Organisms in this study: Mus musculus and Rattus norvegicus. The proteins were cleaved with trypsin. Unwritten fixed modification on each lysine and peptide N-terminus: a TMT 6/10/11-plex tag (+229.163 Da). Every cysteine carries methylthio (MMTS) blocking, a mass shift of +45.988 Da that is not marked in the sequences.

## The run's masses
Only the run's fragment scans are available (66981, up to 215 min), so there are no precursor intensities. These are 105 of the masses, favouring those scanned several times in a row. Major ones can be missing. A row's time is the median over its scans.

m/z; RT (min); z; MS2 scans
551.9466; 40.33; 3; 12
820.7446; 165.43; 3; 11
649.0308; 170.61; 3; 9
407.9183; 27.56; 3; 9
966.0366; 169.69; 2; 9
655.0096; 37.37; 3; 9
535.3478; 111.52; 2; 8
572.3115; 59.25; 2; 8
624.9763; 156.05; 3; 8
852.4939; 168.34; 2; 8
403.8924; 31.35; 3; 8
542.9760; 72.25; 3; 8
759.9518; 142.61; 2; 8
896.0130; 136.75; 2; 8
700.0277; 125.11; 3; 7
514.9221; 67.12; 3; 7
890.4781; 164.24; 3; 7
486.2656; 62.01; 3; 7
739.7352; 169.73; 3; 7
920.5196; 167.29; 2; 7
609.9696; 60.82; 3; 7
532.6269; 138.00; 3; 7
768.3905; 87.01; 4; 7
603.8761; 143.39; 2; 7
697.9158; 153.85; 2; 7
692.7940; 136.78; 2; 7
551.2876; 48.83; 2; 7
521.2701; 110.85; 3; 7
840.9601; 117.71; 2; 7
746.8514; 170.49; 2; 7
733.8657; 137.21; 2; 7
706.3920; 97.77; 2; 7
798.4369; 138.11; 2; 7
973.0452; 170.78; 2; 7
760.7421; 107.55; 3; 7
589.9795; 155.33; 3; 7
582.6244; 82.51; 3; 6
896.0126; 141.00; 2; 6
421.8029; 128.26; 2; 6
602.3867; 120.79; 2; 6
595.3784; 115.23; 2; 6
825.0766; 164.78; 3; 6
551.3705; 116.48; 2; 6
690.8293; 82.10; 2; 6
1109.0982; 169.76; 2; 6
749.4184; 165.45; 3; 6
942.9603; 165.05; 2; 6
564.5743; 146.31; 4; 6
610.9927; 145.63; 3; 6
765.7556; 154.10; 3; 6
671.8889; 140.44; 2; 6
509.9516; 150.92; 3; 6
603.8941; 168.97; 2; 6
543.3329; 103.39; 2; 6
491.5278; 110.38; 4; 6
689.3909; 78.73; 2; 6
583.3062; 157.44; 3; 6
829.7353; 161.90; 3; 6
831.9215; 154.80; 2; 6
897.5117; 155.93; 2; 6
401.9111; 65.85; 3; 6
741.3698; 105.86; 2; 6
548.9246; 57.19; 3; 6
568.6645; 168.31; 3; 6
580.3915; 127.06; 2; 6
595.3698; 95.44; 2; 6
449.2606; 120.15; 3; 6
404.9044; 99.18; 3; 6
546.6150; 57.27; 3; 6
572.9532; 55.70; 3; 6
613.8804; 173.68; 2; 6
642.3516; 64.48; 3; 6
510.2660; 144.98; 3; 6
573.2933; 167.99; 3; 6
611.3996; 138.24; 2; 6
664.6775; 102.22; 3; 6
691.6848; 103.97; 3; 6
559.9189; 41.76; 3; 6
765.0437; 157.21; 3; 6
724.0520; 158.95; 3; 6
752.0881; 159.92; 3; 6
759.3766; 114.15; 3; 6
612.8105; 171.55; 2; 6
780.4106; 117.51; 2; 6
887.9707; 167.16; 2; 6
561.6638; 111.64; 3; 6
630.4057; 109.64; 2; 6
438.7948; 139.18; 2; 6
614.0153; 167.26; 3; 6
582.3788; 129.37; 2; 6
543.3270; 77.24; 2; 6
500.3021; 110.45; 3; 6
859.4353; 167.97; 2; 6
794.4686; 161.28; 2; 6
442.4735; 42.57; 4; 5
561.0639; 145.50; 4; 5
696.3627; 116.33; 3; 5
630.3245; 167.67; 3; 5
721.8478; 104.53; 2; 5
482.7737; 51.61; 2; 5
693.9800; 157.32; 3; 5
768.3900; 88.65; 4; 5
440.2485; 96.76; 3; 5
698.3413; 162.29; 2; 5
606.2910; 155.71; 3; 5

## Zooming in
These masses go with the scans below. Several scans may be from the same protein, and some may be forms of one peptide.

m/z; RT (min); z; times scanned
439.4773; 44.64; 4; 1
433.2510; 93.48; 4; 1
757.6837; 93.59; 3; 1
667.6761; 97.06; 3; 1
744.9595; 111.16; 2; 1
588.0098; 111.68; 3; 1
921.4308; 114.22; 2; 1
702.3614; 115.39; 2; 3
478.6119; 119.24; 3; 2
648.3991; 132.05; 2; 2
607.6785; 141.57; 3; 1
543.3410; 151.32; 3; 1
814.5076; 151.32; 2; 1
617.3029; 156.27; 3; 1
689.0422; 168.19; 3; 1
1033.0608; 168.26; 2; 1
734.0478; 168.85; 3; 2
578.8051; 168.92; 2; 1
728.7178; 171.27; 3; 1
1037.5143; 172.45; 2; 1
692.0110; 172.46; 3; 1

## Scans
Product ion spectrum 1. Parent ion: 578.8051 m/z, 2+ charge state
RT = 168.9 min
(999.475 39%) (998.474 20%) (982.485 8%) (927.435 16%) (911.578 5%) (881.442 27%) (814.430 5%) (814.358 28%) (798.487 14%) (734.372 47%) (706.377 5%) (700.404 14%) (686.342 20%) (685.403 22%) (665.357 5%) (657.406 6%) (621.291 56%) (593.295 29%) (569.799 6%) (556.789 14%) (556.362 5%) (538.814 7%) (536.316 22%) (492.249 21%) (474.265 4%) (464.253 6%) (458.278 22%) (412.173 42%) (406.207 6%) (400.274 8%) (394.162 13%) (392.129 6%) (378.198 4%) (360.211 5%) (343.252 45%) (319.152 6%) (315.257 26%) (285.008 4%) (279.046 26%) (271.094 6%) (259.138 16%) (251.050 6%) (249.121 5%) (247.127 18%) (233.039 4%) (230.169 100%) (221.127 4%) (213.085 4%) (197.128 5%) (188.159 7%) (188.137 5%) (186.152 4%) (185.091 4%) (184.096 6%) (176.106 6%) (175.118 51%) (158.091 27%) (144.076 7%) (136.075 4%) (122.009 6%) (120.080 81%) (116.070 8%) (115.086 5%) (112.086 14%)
Peptide call: LCEIFTR (0.99)
From: CLIP-associating protein 2 (Clasp2, Q99JD4, Rattus norvegicus) (or a close relative)
Fragment assignments: {"tag ion": 230.17, "immonium F": 120.08, "b3": 621.29, "y1": 175.12, "b4": 734.37, "b1": 343.25, "a3": 593.30, "y6": 814.36, "b5": 881.44, "y1-NH3": 158.09, "int(CE)": 279.05, "a1": 315.26, "y4": 536.32, "b2": 492.25, "y2-NH3": 259.14, "immonium R-NH3": 112.09, "b6": 982.49, "y3-NH3": 406.21, "int(CE-CO)": 251.05, "p-H2O^2+": 569.80, "a2": 464.25, "int(CEI)": 392.13, "int(FT)": 249.12, "a4": 706.38, "y5": 665.36, "int(FT-CO)": 221.13}

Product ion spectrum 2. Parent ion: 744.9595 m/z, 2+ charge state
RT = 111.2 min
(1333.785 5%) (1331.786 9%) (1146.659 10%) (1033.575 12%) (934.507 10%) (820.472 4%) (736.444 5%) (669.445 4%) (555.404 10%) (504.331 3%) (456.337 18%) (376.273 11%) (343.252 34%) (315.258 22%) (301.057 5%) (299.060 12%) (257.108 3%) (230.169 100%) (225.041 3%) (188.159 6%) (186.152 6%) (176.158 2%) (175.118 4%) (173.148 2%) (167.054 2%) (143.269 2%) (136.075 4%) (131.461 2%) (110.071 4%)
Peptide call: ILVNSASAQK (0.99)
From: CLIP-associating protein 2 (Clasp2, Q99JD4, Rattus norvegicus)
Fragment assignments: {"tag ion": 230.17, "b1": 343.25, "a1": 315.26, "b2": 456.34, "y8": 1033.58, "y1": 376.27, "y7": 934.51, "b3": 555.40, "y9": 1146.66, "p-NH3^2+": 736.44, "y6": 820.47, "b4": 669.45, "y2": 504.33}

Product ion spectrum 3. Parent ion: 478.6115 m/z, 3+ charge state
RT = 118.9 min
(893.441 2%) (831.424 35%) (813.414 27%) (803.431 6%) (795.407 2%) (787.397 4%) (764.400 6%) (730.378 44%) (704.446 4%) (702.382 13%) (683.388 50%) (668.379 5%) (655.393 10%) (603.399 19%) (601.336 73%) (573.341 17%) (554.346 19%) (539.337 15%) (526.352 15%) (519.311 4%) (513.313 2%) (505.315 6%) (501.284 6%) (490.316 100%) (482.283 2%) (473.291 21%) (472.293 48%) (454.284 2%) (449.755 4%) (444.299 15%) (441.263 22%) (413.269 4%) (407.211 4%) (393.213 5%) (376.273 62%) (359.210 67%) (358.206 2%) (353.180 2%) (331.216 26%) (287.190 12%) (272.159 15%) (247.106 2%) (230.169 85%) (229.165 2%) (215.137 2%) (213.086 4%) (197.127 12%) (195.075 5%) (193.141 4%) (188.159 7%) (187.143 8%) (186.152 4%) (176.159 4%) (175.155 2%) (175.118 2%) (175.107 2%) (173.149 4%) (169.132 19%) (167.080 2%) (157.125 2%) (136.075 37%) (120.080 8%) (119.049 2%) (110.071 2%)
Peptide call: ELEETLNK (0.99)
From: CLIP-associating protein 2 (Clasp2, Q99JD4, Rattus norvegicus)
Fragment assignments: {"y2": 490.32, "tag ion": 230.17, "b3": 601.34, "b1": 359.21, "y1": 376.27, "b2": 472.29, "b4": 730.38, "b5": 831.42, "b5-H2O": 813.41, "a1": 331.22, "y2-NH3": 473.29, "y3": 603.40, "a3": 573.34, "a2": 444.30, "a4": 702.38, "int(TL-H2O)": 197.13, "int(TL-CO)": 187.14, "a5": 803.43, "y4": 704.45, "int(TL)": 215.14, "b2-H2O": 454.28}

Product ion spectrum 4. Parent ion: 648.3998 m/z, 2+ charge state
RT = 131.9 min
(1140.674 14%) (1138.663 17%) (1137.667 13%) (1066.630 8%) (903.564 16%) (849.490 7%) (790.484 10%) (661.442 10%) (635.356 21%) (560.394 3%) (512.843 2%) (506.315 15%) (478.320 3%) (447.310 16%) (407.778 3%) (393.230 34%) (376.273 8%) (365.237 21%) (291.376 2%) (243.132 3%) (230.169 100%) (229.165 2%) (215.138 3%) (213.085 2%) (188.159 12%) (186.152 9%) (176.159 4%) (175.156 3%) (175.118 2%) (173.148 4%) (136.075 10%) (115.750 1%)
Peptide call: YIETLAK (0.99)
From: CLIP-associating protein 2 (Clasp2, Q99JD4, Rattus norvegicus)
Fragment assignments: {"tag ion": 230.17, "b1": 393.23, "a1": 365.24, "b3": 635.36, "y2": 447.31, "y6": 903.56, "b2": 506.32, "y5": 790.48, "y4": 661.44, "immonium Y": 136.08, "y1": 376.27, "b5": 849.49, "int(IE)": 243.13, "a2": 478.32, "int(TL)": 215.14, "y3": 560.39}

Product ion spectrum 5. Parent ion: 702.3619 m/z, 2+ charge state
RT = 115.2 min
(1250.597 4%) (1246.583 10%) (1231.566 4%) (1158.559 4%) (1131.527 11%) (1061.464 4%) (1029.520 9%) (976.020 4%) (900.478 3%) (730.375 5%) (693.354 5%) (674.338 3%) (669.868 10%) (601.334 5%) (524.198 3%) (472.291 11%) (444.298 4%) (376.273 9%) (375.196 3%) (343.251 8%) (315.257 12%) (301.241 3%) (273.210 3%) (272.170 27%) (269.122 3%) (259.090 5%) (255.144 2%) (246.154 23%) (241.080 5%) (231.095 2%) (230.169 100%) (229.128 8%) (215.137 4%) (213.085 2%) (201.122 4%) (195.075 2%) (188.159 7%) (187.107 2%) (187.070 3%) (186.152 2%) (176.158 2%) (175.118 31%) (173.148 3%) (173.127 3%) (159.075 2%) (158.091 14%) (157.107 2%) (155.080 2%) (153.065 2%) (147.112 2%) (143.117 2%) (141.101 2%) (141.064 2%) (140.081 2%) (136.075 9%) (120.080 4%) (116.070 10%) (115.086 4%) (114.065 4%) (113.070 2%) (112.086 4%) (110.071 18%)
Peptide call: IEEELGEEAR (0.99)
From: Gamma-enolase (Eno2, P07323, Rattus norvegicus)
Fragment assignments: {"tag ion": 230.17, "y1": 175.12, "y2": 246.15, "y1-NH3": 158.09, "a1": 315.26, "b2": 472.29, "b7": 1029.52, "y2-NH3": 229.13, "b1": 343.25, "b4": 730.38, "b3": 601.33, "p-H2O^2+": 693.35, "b8": 1158.56, "immonium R-NH3": 112.09, "a2": 444.30, "y9": 1061.46, "y6": 674.34, "y3": 375.20, "b6": 900.48, "y1-H2O": 157.11}

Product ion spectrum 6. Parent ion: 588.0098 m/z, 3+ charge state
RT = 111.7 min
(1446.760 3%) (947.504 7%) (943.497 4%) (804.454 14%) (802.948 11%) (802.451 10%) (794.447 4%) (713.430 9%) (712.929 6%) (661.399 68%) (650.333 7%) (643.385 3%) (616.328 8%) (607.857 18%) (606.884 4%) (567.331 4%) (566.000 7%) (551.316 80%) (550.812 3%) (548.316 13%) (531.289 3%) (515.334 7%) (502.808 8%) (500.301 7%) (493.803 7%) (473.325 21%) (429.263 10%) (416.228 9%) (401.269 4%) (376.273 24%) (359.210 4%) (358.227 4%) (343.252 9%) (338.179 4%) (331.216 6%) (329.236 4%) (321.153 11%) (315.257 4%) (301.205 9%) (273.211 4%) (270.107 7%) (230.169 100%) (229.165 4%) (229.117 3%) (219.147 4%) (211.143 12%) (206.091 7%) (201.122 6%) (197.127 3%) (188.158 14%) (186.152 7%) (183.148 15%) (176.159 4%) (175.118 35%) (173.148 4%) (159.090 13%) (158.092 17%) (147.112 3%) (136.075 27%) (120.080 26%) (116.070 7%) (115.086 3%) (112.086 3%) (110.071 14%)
Peptide call: AGAAEKDLPLYR (0.99)
From: Gamma-enolase (Eno2, P07323, Rattus norvegicus)
Fragment assignments: {"tag ion": 230.17, "b7^2+": 551.32, "y5": 661.40, "y1": 175.12, "immonium Y": 136.08, "b8^2+": 607.86, "y1-NH3": 158.09, "int(LP-CO)": 183.15, "y4": 548.32, "int(LP)": 211.14, "y2-NH3": 321.15, "b3": 429.26, "b10^2+ iso1": 713.43, "b1": 301.21, "b4": 500.30, "b6^2+": 493.80, "int(DL-CO)": 201.12, "b10^2+": 712.93, "y2": 338.18, "a1": 273.21, "b2": 358.23, "a3": 401.27, "int(DL)": 229.12, "y4-NH3": 531.29, "immonium R-NH3": 112.09}

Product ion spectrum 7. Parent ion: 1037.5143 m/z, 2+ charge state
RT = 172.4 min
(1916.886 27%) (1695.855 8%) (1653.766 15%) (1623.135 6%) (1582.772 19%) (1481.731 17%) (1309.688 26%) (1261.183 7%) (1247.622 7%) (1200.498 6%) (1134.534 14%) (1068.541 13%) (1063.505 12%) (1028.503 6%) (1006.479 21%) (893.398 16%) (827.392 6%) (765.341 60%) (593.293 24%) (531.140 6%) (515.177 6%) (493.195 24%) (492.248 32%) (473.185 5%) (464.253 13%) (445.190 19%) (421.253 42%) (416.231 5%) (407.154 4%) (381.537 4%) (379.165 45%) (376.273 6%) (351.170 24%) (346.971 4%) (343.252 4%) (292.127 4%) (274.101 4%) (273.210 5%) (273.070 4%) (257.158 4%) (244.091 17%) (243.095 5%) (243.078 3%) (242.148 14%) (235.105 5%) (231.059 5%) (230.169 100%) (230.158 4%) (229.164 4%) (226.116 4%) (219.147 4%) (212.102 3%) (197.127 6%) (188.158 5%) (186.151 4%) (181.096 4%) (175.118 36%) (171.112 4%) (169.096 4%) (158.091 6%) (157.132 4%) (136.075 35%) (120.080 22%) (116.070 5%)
Peptide call: CITGDQLGALYQDFVR (0.99)
From: Gamma-enolase (Eno2, P07323, Rattus norvegicus)
Fragment assignments: {"tag ion": 230.17, "b5": 765.34, "b1": 379.17, "y3": 421.25, "y1": 175.12, "immonium Y": 136.08, "b2": 492.25, "y11": 1309.69, "a1": 351.17, "b3": 593.29, "immonium F": 120.08, "b7": 1006.48, "y14": 1582.77, "y13": 1481.73, "int(DQ)": 244.09, "b6": 893.40, "b13": 1653.77, "int(QL)": 242.15, "b9": 1134.53, "a2": 464.25, "y9": 1068.54, "b8": 1063.51, "y15": 1695.86, "b10": 1247.62, "y6": 827.39, "p-H2O^2+": 1028.50, "y1-NH3": 158.09, "y2-NH3": 257.16, "int(YQD)": 407.15, "int(YQ)": 292.13, "int(TGD)": 274.10, "int(LG)": 171.11}

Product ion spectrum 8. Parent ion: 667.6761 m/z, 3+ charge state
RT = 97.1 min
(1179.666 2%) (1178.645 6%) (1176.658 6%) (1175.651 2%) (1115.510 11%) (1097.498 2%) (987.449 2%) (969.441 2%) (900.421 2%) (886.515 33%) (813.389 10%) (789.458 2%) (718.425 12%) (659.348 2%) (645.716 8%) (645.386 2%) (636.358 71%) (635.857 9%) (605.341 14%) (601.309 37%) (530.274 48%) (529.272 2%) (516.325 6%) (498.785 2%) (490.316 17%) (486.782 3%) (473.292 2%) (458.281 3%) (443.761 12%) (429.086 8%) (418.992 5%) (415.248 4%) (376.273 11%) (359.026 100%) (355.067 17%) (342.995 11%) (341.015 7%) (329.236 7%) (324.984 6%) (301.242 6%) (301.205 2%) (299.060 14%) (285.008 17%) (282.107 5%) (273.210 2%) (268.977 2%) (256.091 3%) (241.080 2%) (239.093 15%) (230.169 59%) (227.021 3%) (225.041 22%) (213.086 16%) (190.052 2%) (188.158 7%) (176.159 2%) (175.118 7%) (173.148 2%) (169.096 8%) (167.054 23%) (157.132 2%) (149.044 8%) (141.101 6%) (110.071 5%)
Peptide call: AGGDAPDSSQPALDNK (0.99)
From: CLIP-associating protein 2 (Clasp2, Q99JD4, Rattus norvegicus)
Fragment assignments: {"tag ion": 230.17, "b4": 530.27, "b5": 601.31, "y6": 886.52, "y2": 490.32, "y3": 605.34, "y4": 718.43, "y6^2+": 443.76, "b10": 1115.51, "y1": 376.27, "b7": 813.39, "b3": 415.25, "b8": 900.42, "y5": 789.46, "y7-H2O^2+": 498.79, "b1": 301.21, "b9-H2O": 969.44, "a1": 273.21, "b10-H2O": 1097.50, "b9": 987.45, "y2-NH3": 473.29}

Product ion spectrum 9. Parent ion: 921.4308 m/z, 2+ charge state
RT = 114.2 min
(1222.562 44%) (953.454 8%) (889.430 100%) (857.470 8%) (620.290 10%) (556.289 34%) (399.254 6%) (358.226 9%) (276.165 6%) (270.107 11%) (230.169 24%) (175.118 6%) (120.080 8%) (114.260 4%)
Peptide call: QM(+15.99)DPGDFINSSETR (0.90)
From: CLIP-associating protein 2 (Clasp2, Q99JD4, Rattus norvegicus)
Fragment assignments: {"p-CH4SO^2+": 889.43, "y11": 1222.56, "b3-CH4SO": 556.29, "tag ion": 230.17, "int(DPG)": 270.11, "b3": 620.29, "b1": 358.23, "immonium F": 120.08, "y8": 953.45, "y2": 276.17, "y1": 175.12}

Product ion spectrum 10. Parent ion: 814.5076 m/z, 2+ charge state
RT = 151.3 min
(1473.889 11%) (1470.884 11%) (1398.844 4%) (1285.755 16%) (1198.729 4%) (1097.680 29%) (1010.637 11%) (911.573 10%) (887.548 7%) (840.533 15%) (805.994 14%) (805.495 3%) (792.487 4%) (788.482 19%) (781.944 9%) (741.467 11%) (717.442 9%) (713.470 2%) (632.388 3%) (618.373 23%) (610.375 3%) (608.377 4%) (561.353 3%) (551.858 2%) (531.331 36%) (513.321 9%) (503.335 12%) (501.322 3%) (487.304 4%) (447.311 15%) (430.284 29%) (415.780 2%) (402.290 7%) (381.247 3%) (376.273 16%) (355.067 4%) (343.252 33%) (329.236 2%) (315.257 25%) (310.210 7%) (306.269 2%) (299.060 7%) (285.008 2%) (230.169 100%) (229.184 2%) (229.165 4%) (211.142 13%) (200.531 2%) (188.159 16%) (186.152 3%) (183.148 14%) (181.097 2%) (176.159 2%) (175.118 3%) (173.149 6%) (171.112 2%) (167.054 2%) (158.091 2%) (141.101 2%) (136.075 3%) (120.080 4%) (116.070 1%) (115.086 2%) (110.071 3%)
Peptide call: LSTPLVAVGNAK (0.99)
From: CLIP-associating protein 2 (Clasp2, Q99JD4, Rattus norvegicus)
Fragment assignments: {"tag ion": 230.17, "b3": 531.33, "b1": 343.25, "y9": 1097.68, "b2": 430.28, "a1": 315.26, "y4": 618.37, "y6": 788.48, "y1": 376.27, "y11": 1285.76, "b6": 840.53, "y2": 447.31, "int(PL-CO)": 183.15, "p-NH3^2+": 805.99, "int(PL)": 211.14, "a3": 503.34, "b5": 741.47, "b8": 1010.64, "b7": 911.57, "y5": 717.44, "b3-H2O": 513.32, "a2": 402.29, "int(PLV)": 310.21, "y7": 887.55, "y10": 1198.73, "int(PLVA)": 381.25, "p-H2O^2+": 805.50, "b4-H2O": 610.38, "y3": 561.35, "a5": 713.47, "int(VA)": 171.11}

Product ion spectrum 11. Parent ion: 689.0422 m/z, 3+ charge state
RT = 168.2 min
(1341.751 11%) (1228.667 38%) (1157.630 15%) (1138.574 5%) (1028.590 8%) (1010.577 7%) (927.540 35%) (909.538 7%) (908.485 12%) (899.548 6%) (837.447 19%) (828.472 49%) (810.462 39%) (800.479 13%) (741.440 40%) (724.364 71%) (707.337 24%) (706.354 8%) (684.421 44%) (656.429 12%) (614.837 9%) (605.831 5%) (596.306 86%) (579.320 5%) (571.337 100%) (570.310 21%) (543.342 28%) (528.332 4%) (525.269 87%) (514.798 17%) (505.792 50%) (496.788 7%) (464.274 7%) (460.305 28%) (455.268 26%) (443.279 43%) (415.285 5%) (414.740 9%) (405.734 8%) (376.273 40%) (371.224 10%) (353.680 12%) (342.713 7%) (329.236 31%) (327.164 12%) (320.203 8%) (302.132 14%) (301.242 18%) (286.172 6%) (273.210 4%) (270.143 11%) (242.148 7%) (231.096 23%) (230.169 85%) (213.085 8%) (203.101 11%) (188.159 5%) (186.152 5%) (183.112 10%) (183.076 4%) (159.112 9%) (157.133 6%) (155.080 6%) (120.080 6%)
Peptide call: VNQIGSVTEAIQACK (0.99)
From: Gamma-enolase (Eno2, P07323, Rattus norvegicus)
Fragment assignments: {"b3": 571.34, "y2": 525.27, "y3": 596.31, "tag ion": 230.17, "y4": 724.36, "b6": 828.47, "b4": 684.42, "b2": 443.28, "y1": 376.27, "b5": 741.44, "b6-H2O": 810.46, "b10": 1228.67, "b7": 927.54, "b1": 329.24, "a3": 543.34, "y4-NH3": 707.34, "int(TE)": 231.10, "y5": 837.45, "a1": 301.24, "b9": 1157.63, "int(TEA)": 302.13, "a6": 800.48, "a4": 656.43, "y6": 908.49, "int(TE-CO)": 203.10, "b11": 1341.75, "b8": 1028.59, "int(TE-H2O)": 213.09, "y4-H2O": 706.35, "b8-H2O": 1010.58, "b7-H2O": 909.54, "int(QI)": 242.15, "a7": 899.55, "a2": 415.29, "y8": 1138.57}

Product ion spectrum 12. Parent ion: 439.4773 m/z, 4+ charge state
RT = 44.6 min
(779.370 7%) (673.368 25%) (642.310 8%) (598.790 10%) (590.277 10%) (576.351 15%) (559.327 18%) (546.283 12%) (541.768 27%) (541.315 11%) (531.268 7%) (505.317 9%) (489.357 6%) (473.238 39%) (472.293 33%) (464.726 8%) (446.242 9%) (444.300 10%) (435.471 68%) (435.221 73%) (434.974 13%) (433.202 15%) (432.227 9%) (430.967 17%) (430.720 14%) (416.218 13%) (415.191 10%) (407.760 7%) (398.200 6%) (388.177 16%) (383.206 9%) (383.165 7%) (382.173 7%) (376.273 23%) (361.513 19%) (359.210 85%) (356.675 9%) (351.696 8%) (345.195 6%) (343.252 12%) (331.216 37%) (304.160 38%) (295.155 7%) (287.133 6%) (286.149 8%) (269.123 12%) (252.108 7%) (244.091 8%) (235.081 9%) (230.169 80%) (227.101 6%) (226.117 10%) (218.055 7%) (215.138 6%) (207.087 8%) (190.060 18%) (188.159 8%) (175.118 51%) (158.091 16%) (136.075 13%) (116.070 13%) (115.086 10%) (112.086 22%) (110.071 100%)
Peptide call: ELSNHNERIEER (0.99)
From: CLIP-associating protein 2 (Clasp2, Q99JD4, Rattus norvegicus)
Fragment assignments: {"immonium H": 110.07, "b1": 359.21, "tag ion": 230.17, "p-NH3^4+": 435.22, "p-NH3^4+ iso1": 435.47, "y1": 175.12, "y7^2+": 473.24, "y2": 304.16, "a1": 331.22, "b2": 472.29, "y8^2+": 541.77, "b4": 673.37, "immonium R-NH3": 112.09, "y8^3+": 361.51, "b3": 559.33, "y1-NH3": 158.09, "y3": 433.20, "y6^2+": 416.22, "p-H2O^4+": 434.97, "y4": 546.28, "b3-H2O": 541.32, "y9^2+": 598.79, "y3-H2O": 415.19, "y9-NH3^2+": 590.28, "a2": 444.30, "y10^2+": 642.31, "y2-H2O": 286.15, "y5^2+": 351.70, "int(NE)": 244.09, "y7-NH3^2+": 464.73, "int(NH)": 252.11, "y2-NH3": 287.13}

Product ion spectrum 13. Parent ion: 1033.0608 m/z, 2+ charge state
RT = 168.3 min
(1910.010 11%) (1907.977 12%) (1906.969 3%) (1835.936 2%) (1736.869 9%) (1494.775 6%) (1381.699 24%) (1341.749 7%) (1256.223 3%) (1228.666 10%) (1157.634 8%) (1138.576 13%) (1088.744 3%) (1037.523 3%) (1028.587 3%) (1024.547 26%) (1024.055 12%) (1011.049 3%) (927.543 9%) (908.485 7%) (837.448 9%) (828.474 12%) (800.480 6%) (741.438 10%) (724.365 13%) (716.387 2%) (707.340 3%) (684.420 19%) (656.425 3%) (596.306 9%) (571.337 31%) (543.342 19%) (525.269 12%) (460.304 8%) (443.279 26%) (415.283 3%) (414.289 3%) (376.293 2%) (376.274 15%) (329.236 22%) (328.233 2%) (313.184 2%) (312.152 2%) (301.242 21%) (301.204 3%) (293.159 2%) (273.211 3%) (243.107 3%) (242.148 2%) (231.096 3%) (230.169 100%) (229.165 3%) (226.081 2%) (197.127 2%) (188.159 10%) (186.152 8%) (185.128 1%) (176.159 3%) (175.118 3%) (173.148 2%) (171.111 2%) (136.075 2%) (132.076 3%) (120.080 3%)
Same neutral mass as scan 11, at another charge and at about the same time. The peaks in common include that scan's b11, y1, y2, y3, y4, y5, y6 and y8.
Peptide call: VNQIGSVTEAIQACK (0.99)
From: Gamma-enolase (Eno2, P07323, Rattus norvegicus)
Fragment assignments: {"tag ion": 230.17, "b3": 571.34, "b2": 443.28, "p-NH3^2+": 1024.55, "y11": 1381.70, "b1": 329.24, "a1": 301.24, "a3": 543.34, "b4": 684.42, "y1": 376.27, "y4": 724.37, "y8": 1138.58, "p-H2O^2+": 1024.06, "b6": 828.47, "y2": 525.27, "b10": 1228.67, "b5": 741.44, "y3": 596.31, "y5": 837.45, "b7": 927.54, "y14": 1736.87, "b9": 1157.63, "b11": 1341.75, "y6": 908.49, "y12": 1494.78, "a6": 800.48, "int(NQ)": 243.11, "a4": 656.43, "a2": 415.28, "b8": 1028.59, "int(TE)": 231.10, "y4-NH3": 707.34, "y7": 1037.52, "int(QI)": 242.15, "int(IG)": 171.11, "int(AIQ)": 313.18, "int(AI)": 185.13}

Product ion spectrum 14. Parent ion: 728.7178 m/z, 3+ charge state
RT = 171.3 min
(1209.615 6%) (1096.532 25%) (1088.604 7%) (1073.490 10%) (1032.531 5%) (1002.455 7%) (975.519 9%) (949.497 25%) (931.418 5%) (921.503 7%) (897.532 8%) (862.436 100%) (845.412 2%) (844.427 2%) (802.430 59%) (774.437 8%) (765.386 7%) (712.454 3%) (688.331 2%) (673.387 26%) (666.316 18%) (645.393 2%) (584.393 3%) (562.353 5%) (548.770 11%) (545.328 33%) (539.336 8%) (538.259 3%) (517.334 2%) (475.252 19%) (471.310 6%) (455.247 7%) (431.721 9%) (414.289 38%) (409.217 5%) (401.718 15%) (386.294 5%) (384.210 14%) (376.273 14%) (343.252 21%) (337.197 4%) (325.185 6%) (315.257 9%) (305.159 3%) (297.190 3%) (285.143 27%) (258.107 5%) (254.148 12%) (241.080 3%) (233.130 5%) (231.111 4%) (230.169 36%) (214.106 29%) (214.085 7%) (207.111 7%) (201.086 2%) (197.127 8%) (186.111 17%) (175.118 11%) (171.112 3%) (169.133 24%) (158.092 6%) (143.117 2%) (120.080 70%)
Peptide call: LAMQEFM(+15.99)ILPVGAESFR (0.99)
From: Gamma-enolase (Eno2, P07323, Rattus norvegicus)
Fragment assignments: {"y8": 862.44, "immonium F": 120.08, "b5": 802.43, "b2": 414.29, "tag ion": 230.17, "b3": 545.33, "b4": 673.39, "b7": 1096.53, "b6": 949.50, "int(PV-CO)": 169.13, "b1": 343.25, "y6": 666.32, "int(PVG)": 254.15, "y1": 175.12, "a1": 315.26, "y9": 975.52, "y8^2+": 431.72, "a5": 774.44, "int(PV)": 197.13, "y7": 765.39, "a6": 921.50, "y10": 1088.60, "y1-NH3": 158.09, "b8": 1209.62, "int(PVGA)": 325.19, "b7-CH4SO": 1032.53, "int(QE)": 258.11, "y3": 409.22, "a2": 386.29, "y4": 538.26, "y2-NH3": 305.16, "int(AE)": 201.09, "y8-NH3": 845.41, "y8-H2O": 844.43, "a4": 645.39, "a3": 517.33}

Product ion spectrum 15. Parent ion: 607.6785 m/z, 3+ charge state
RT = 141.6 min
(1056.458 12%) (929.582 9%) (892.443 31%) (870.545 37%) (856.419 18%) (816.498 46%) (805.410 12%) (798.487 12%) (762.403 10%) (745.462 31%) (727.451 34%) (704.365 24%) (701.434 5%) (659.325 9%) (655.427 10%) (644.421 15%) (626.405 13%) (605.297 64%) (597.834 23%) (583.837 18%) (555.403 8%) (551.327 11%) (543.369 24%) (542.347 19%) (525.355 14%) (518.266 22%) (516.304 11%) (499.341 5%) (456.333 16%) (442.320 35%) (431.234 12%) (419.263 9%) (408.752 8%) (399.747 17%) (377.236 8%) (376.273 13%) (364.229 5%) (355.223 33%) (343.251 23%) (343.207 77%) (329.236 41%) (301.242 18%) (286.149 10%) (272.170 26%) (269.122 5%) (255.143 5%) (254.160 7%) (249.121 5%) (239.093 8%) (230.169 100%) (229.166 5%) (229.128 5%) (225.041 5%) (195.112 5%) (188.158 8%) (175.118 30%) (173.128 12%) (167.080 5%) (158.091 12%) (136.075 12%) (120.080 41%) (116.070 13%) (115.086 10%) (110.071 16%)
Peptide call: VLTTTALSTVSSGAQR (0.99)
From: CLIP-associating protein 2 (Clasp2, Q99JD4, Rattus norvegicus)
Fragment assignments: {"tag ion": 230.17, "y6": 605.30, "b6": 816.50, "b1": 329.24, "b2": 442.32, "b5-H2O": 727.45, "y9": 892.44, "b5": 745.46, "y1": 175.12, "b3": 543.37, "y7": 704.37, "y5": 518.27, "a1": 301.24, "b4": 644.42, "b3-H2O": 525.36, "b4-H2O": 626.41, "y8": 805.41, "y4": 431.23, "y1-NH3": 158.09, "b6-H2O": 798.49, "y2-NH3": 286.15, "b7": 929.58}

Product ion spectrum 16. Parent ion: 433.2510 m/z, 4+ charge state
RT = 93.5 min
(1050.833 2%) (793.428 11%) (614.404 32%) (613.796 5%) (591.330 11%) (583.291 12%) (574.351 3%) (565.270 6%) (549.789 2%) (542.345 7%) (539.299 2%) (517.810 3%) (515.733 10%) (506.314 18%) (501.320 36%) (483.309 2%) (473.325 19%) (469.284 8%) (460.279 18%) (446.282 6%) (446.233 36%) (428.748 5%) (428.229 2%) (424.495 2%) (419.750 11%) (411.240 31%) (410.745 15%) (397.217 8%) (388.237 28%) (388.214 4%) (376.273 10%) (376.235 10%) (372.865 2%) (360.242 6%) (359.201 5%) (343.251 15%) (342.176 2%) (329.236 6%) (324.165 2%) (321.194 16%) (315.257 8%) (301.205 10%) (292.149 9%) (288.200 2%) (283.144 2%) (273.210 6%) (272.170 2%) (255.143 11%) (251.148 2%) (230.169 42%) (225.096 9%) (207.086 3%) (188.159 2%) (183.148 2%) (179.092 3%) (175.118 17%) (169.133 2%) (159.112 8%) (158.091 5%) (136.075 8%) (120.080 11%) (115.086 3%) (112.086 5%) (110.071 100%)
Peptide call: ASLLHSVPLHSSPR (0.99)
From: CLIP-associating protein 2 (Clasp2, Q99JD4, Rattus norvegicus)
Fragment assignments: {"immonium H": 110.07, "tag ion": 230.17, "b3": 501.32, "y4": 446.23, "b4": 614.40, "b2": 388.24, "a3": 473.33, "b7-H2O^2+": 460.28, "y1": 175.12, "b6-H2O^2+": 410.75, "y5": 583.29, "y7": 793.43, "b6^2+": 419.75, "y2-NH3": 255.14, "b1": 301.21, "b5^2+": 376.24, "y5^2+": 292.15, "int(HS)": 225.10, "y7^2+": 397.22, "b7^2+": 469.28, "a2": 360.24, "a1": 273.21, "y1-NH3": 158.09, "p-H2O^4+": 428.75, "immonium R-NH3": 112.09, "y3": 359.20, "y7-H2O^2+": 388.21, "int(HS-H2O)": 207.09, "b8^2+": 517.81, "b9^2+": 574.35, "y10-H2O^2+": 549.79, "b3-H2O": 483.31, "y5-H2O^2+": 283.14, "y10^3+": 372.87, "int(HSV)": 324.17, "y2": 272.17, "int(LH)": 251.15, "y3-NH3": 342.18}

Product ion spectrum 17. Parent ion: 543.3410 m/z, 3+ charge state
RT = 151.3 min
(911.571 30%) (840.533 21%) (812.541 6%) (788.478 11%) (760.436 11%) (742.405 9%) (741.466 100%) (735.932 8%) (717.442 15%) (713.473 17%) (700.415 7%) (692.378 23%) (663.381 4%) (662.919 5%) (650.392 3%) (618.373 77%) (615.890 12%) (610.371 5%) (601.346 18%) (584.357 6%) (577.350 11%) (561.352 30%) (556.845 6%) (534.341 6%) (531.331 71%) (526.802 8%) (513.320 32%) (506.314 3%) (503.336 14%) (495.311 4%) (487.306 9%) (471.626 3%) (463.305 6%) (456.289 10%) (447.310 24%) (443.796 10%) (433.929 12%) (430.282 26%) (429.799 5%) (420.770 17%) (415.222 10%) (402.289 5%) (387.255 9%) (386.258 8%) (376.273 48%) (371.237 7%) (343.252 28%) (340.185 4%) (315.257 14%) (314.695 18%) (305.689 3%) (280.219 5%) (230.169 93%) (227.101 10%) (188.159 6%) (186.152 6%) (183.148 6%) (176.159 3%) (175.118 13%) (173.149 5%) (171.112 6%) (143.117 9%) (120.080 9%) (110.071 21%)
Same neutral mass as scan 10, at another charge and at about the same time. Recurring here: that scan's b6, b7, y1, y2, y3, y4, y5 and y6.
Peptide call: LSTPLVAVGNAK (0.99)
From: CLIP-associating protein 2 (Clasp2, Q99JD4, Rattus norvegicus)
Fragment assignments: {"b5": 741.47, "tag ion": 230.17, "y4": 618.37, "b3": 531.33, "y1": 376.27, "b3-H2O": 513.32, "b7": 911.57, "y3": 561.35, "b1": 343.25, "b2": 430.28, "y2": 447.31, "b6": 840.53, "y4-NH3": 601.35, "a5": 713.47, "y5": 717.44, "a1": 315.26, "a3": 503.34, "y6": 788.48, "int(VA-CO)": 143.12, "y5-NH3": 700.42, "int(VA)": 171.11, "a6": 812.54, "b4-H2O": 610.37, "a2": 402.29}

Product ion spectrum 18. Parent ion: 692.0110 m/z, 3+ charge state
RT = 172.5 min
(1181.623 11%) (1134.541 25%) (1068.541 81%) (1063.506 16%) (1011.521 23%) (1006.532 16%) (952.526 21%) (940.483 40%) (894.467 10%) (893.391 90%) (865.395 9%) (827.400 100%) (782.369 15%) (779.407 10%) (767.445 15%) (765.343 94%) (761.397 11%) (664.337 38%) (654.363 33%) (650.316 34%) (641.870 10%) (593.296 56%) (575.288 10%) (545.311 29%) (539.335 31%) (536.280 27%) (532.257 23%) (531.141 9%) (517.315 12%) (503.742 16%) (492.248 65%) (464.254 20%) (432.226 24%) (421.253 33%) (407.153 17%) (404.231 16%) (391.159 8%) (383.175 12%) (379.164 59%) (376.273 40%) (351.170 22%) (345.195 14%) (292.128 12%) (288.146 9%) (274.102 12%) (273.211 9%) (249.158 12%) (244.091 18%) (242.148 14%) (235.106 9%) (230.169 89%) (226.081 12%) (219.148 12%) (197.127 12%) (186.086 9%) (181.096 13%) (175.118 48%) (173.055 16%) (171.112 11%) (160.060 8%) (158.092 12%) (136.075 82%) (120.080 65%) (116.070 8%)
Same neutral mass as scan 7, at another charge and at about the same time. Shared peaks include that scan's b3, b5, b8, b9, y1, y3, y6 and y9.
Peptide call: CITGDQLGALYQDFVR (0.99)
From: Gamma-enolase (Eno2, P07323, Rattus norvegicus)
Fragment assignments: {"y6": 827.40, "b5": 765.34, "tag ion": 230.17, "immonium Y": 136.08, "y9": 1068.54, "b2": 492.25, "immonium F": 120.08, "b1": 379.16, "b3": 593.30, "y1": 175.12, "y7": 940.48, "y5": 664.34, "b4": 650.32, "y3": 421.25, "y4": 536.28, "b9": 1134.54, "y8": 1011.52, "a1": 351.17, "a2": 464.25, "int(DQ)": 244.09, "int(YQD)": 407.15, "b8": 1063.51, "int(GD)": 173.06, "y3-NH3": 404.23, "int(QL)": 242.15, "y1-NH3": 158.09, "int(TGD)": 274.10, "int(YQ)": 292.13, "y10": 1181.62, "int(LG)": 171.11, "b3-H2O": 575.29, "int(QDF)": 391.16}
Probable second peptide in the scan: DSIFSNLIGQLDYK/3 at m/z 691.05, with y1 376.27, b2 432.23, y2 539.34, b3 545.31, y3 654.36, y4 767.45, b5 779.41, y6 952.53, b7 1006.53

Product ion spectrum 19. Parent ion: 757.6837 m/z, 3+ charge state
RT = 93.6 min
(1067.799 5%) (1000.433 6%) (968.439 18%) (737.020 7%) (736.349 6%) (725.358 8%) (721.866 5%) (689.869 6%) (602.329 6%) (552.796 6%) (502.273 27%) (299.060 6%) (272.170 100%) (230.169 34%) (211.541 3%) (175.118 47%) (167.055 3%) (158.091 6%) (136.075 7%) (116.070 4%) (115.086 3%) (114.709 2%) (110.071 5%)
Peptide call: KEDGDTVCSGPGM(+15.99)SDPR (0.90)
From: CLIP-associating protein 2 (Clasp2, Q99JD4, Rattus norvegicus)
Fragment assignments: {"y2": 272.17, "y1": 175.12, "tag ion": 230.17, "b5^2+": 502.27, "y1-NH3": 158.09, "p-CH4SO^3+": 736.35, "b6^2+": 552.80, "b15^2+": 1000.43, "b7^2+": 602.33}

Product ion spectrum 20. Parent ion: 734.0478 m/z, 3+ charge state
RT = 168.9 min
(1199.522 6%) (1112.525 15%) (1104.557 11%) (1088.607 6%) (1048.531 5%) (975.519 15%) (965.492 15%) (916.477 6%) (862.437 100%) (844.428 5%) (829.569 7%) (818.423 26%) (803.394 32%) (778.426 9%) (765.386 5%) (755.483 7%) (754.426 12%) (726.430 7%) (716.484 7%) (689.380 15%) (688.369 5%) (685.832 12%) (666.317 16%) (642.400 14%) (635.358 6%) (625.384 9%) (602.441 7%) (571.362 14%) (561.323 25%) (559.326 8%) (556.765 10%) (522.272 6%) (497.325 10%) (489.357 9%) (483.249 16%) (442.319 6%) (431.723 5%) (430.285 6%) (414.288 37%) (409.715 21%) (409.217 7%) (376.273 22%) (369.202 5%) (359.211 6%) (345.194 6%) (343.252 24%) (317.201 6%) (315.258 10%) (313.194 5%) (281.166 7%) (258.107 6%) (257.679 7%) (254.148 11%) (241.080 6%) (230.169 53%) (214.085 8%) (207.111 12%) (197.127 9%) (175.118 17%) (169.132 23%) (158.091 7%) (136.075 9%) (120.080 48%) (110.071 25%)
Compared with scan 14, this peptide measures about 15.99 Da heavier. The peaks in common include that scan's y1, y3, y6, y7, y8, y8^2+, y9 and y10. Moved by the same mass: scan 14's b3 to 561.32, b4 to 689.38, b5 to 818.42, b6 to 965.49, b7 to 1112.53.
Peptide call: LAM(+15.99)QEFM(+15.99)ILPVGAESFR (0.99)
From: Gamma-enolase (Eno2, P07323, Rattus norvegicus)
Fragment assignments: {"y8": 862.44, "tag ion": 230.17, "immonium F": 120.08, "b2": 414.29, "b5": 818.42, "b3": 561.32, "b1": 343.25, "int(PV-CO)": 169.13, "y1": 175.12, "y6": 666.32, "b6": 965.49, "y9": 975.52, "b7": 1112.53, "b4": 689.38, "b5-CH4SO": 754.43, "int(PVG)": 254.15, "b3-CH4SO": 497.33, "a1": 315.26, "int(PV)": 197.13, "b4-CH4SO": 625.38, "y1-NH3": 158.09, "y3": 409.22, "int(QE)": 258.11, "y10": 1088.61, "y7": 765.39, "y8-H2O": 844.43, "y8^2+": 431.72, "b7-CH4SO": 1048.53}
Probable second peptide in the scan: SLEEDICSDTSFM(+15.99)FQR/3 at m/z 733.66, with b2 430.29, b3 559.33, b4 688.37, b5 803.39, b6 916.48

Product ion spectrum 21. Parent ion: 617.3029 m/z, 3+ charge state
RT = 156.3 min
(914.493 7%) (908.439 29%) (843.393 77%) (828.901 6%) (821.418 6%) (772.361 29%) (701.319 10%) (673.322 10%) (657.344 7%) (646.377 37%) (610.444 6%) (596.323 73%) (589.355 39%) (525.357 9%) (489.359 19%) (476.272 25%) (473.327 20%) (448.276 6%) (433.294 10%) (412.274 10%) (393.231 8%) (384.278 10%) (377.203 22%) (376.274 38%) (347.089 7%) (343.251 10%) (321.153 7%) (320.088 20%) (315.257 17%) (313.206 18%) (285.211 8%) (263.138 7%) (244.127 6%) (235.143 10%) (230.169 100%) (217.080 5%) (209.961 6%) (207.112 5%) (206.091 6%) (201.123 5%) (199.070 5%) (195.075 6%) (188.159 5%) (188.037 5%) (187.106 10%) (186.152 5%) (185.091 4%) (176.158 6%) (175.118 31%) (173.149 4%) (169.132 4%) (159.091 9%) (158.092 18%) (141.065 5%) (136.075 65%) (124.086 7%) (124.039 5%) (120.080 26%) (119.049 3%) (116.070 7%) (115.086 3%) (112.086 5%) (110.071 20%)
Peptide call: M(+15.99)VIGM(+15.99)DVAASEFYR (0.99)
From: Gamma-enolase (Eno2, P07323, Rattus norvegicus)
Fragment assignments: {"tag ion": 230.17, "y7": 843.39, "immonium Y": 136.08, "b3": 589.36, "b4": 646.38, "y1": 175.12, "y6": 772.36, "b6": 908.44, "immonium F": 120.08, "b2": 476.27, "b1": 377.20, "int(GM(+15.99)D)": 320.09, "y1-NH3": 158.09, "y5": 701.32, "b2-CH4SO": 412.27, "b3-CH4SO": 525.36, "y2-NH3": 321.15, "a2": 448.28, "int(SE)": 217.08, "int(SE-H2O)": 199.07, "immonium R-NH3": 112.09}

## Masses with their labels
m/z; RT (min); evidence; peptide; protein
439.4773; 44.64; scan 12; ELSNHNERIEER; Clasp2
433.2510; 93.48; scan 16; ASLLHSVPLHSSPR; Clasp2
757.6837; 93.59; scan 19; KEDGDTVCSGPGM(+15.99)SDPR; Clasp2
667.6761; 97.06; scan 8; AGGDAPDSSQPALDNK; Clasp2
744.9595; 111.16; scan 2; ILVNSASAQK; Clasp2
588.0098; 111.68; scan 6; AGAAEKDLPLYR; Eno2
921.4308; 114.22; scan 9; QM(+15.99)DPGDFINSSETR; Clasp2
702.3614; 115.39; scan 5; IEEELGEEAR; Eno2
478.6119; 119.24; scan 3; ELEETLNK; Clasp2
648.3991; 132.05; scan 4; YIETLAK; Clasp2
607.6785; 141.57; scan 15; VLTTTALSTVSSGAQR; Clasp2
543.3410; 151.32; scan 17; LSTPLVAVGNAK; Clasp2
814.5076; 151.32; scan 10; LSTPLVAVGNAK; Clasp2
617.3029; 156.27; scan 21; M(+15.99)VIGM(+15.99)DVAASEFYR; Eno2
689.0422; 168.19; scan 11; VNQIGSVTEAIQACK; Eno2
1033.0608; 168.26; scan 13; VNQIGSVTEAIQACK; Eno2
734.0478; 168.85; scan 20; LAM(+15.99)QEFM(+15.99)ILPVGAESFR; Eno2
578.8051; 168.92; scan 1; LCEIFTR; Clasp2 (or a close relative)
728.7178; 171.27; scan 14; LAMQEFM(+15.99)ILPVGAESFR; Eno2
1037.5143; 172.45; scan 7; CITGDQLGALYQDFVR; Eno2
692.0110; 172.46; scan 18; CITGDQLGALYQDFVR; Eno2

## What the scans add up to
- Scans 1, 2, 3, 4, 8, 9, 10, 12, 15, 16, 17 and 19: 11 peptides of CLIP-associating protein 2 (Clasp2, Q99JD4, Rattus norvegicus). These scans cover residues 93-100, 435-446, 473-498, 688-694, 791-811, 961-1007 and 1058-1069 of its 1286 residues. 1 of the peptides could also come from a close relative.
- Scans 5, 6, 7, 11, 13, 14, 18, 20 and 21: 6 peptides of Gamma-enolase (Eno2, P07323, Rattus norvegicus). These scans cover residues 121-132, 163-179, 240-253, 270-285, 344-358 and 413-422 of its 434 residues.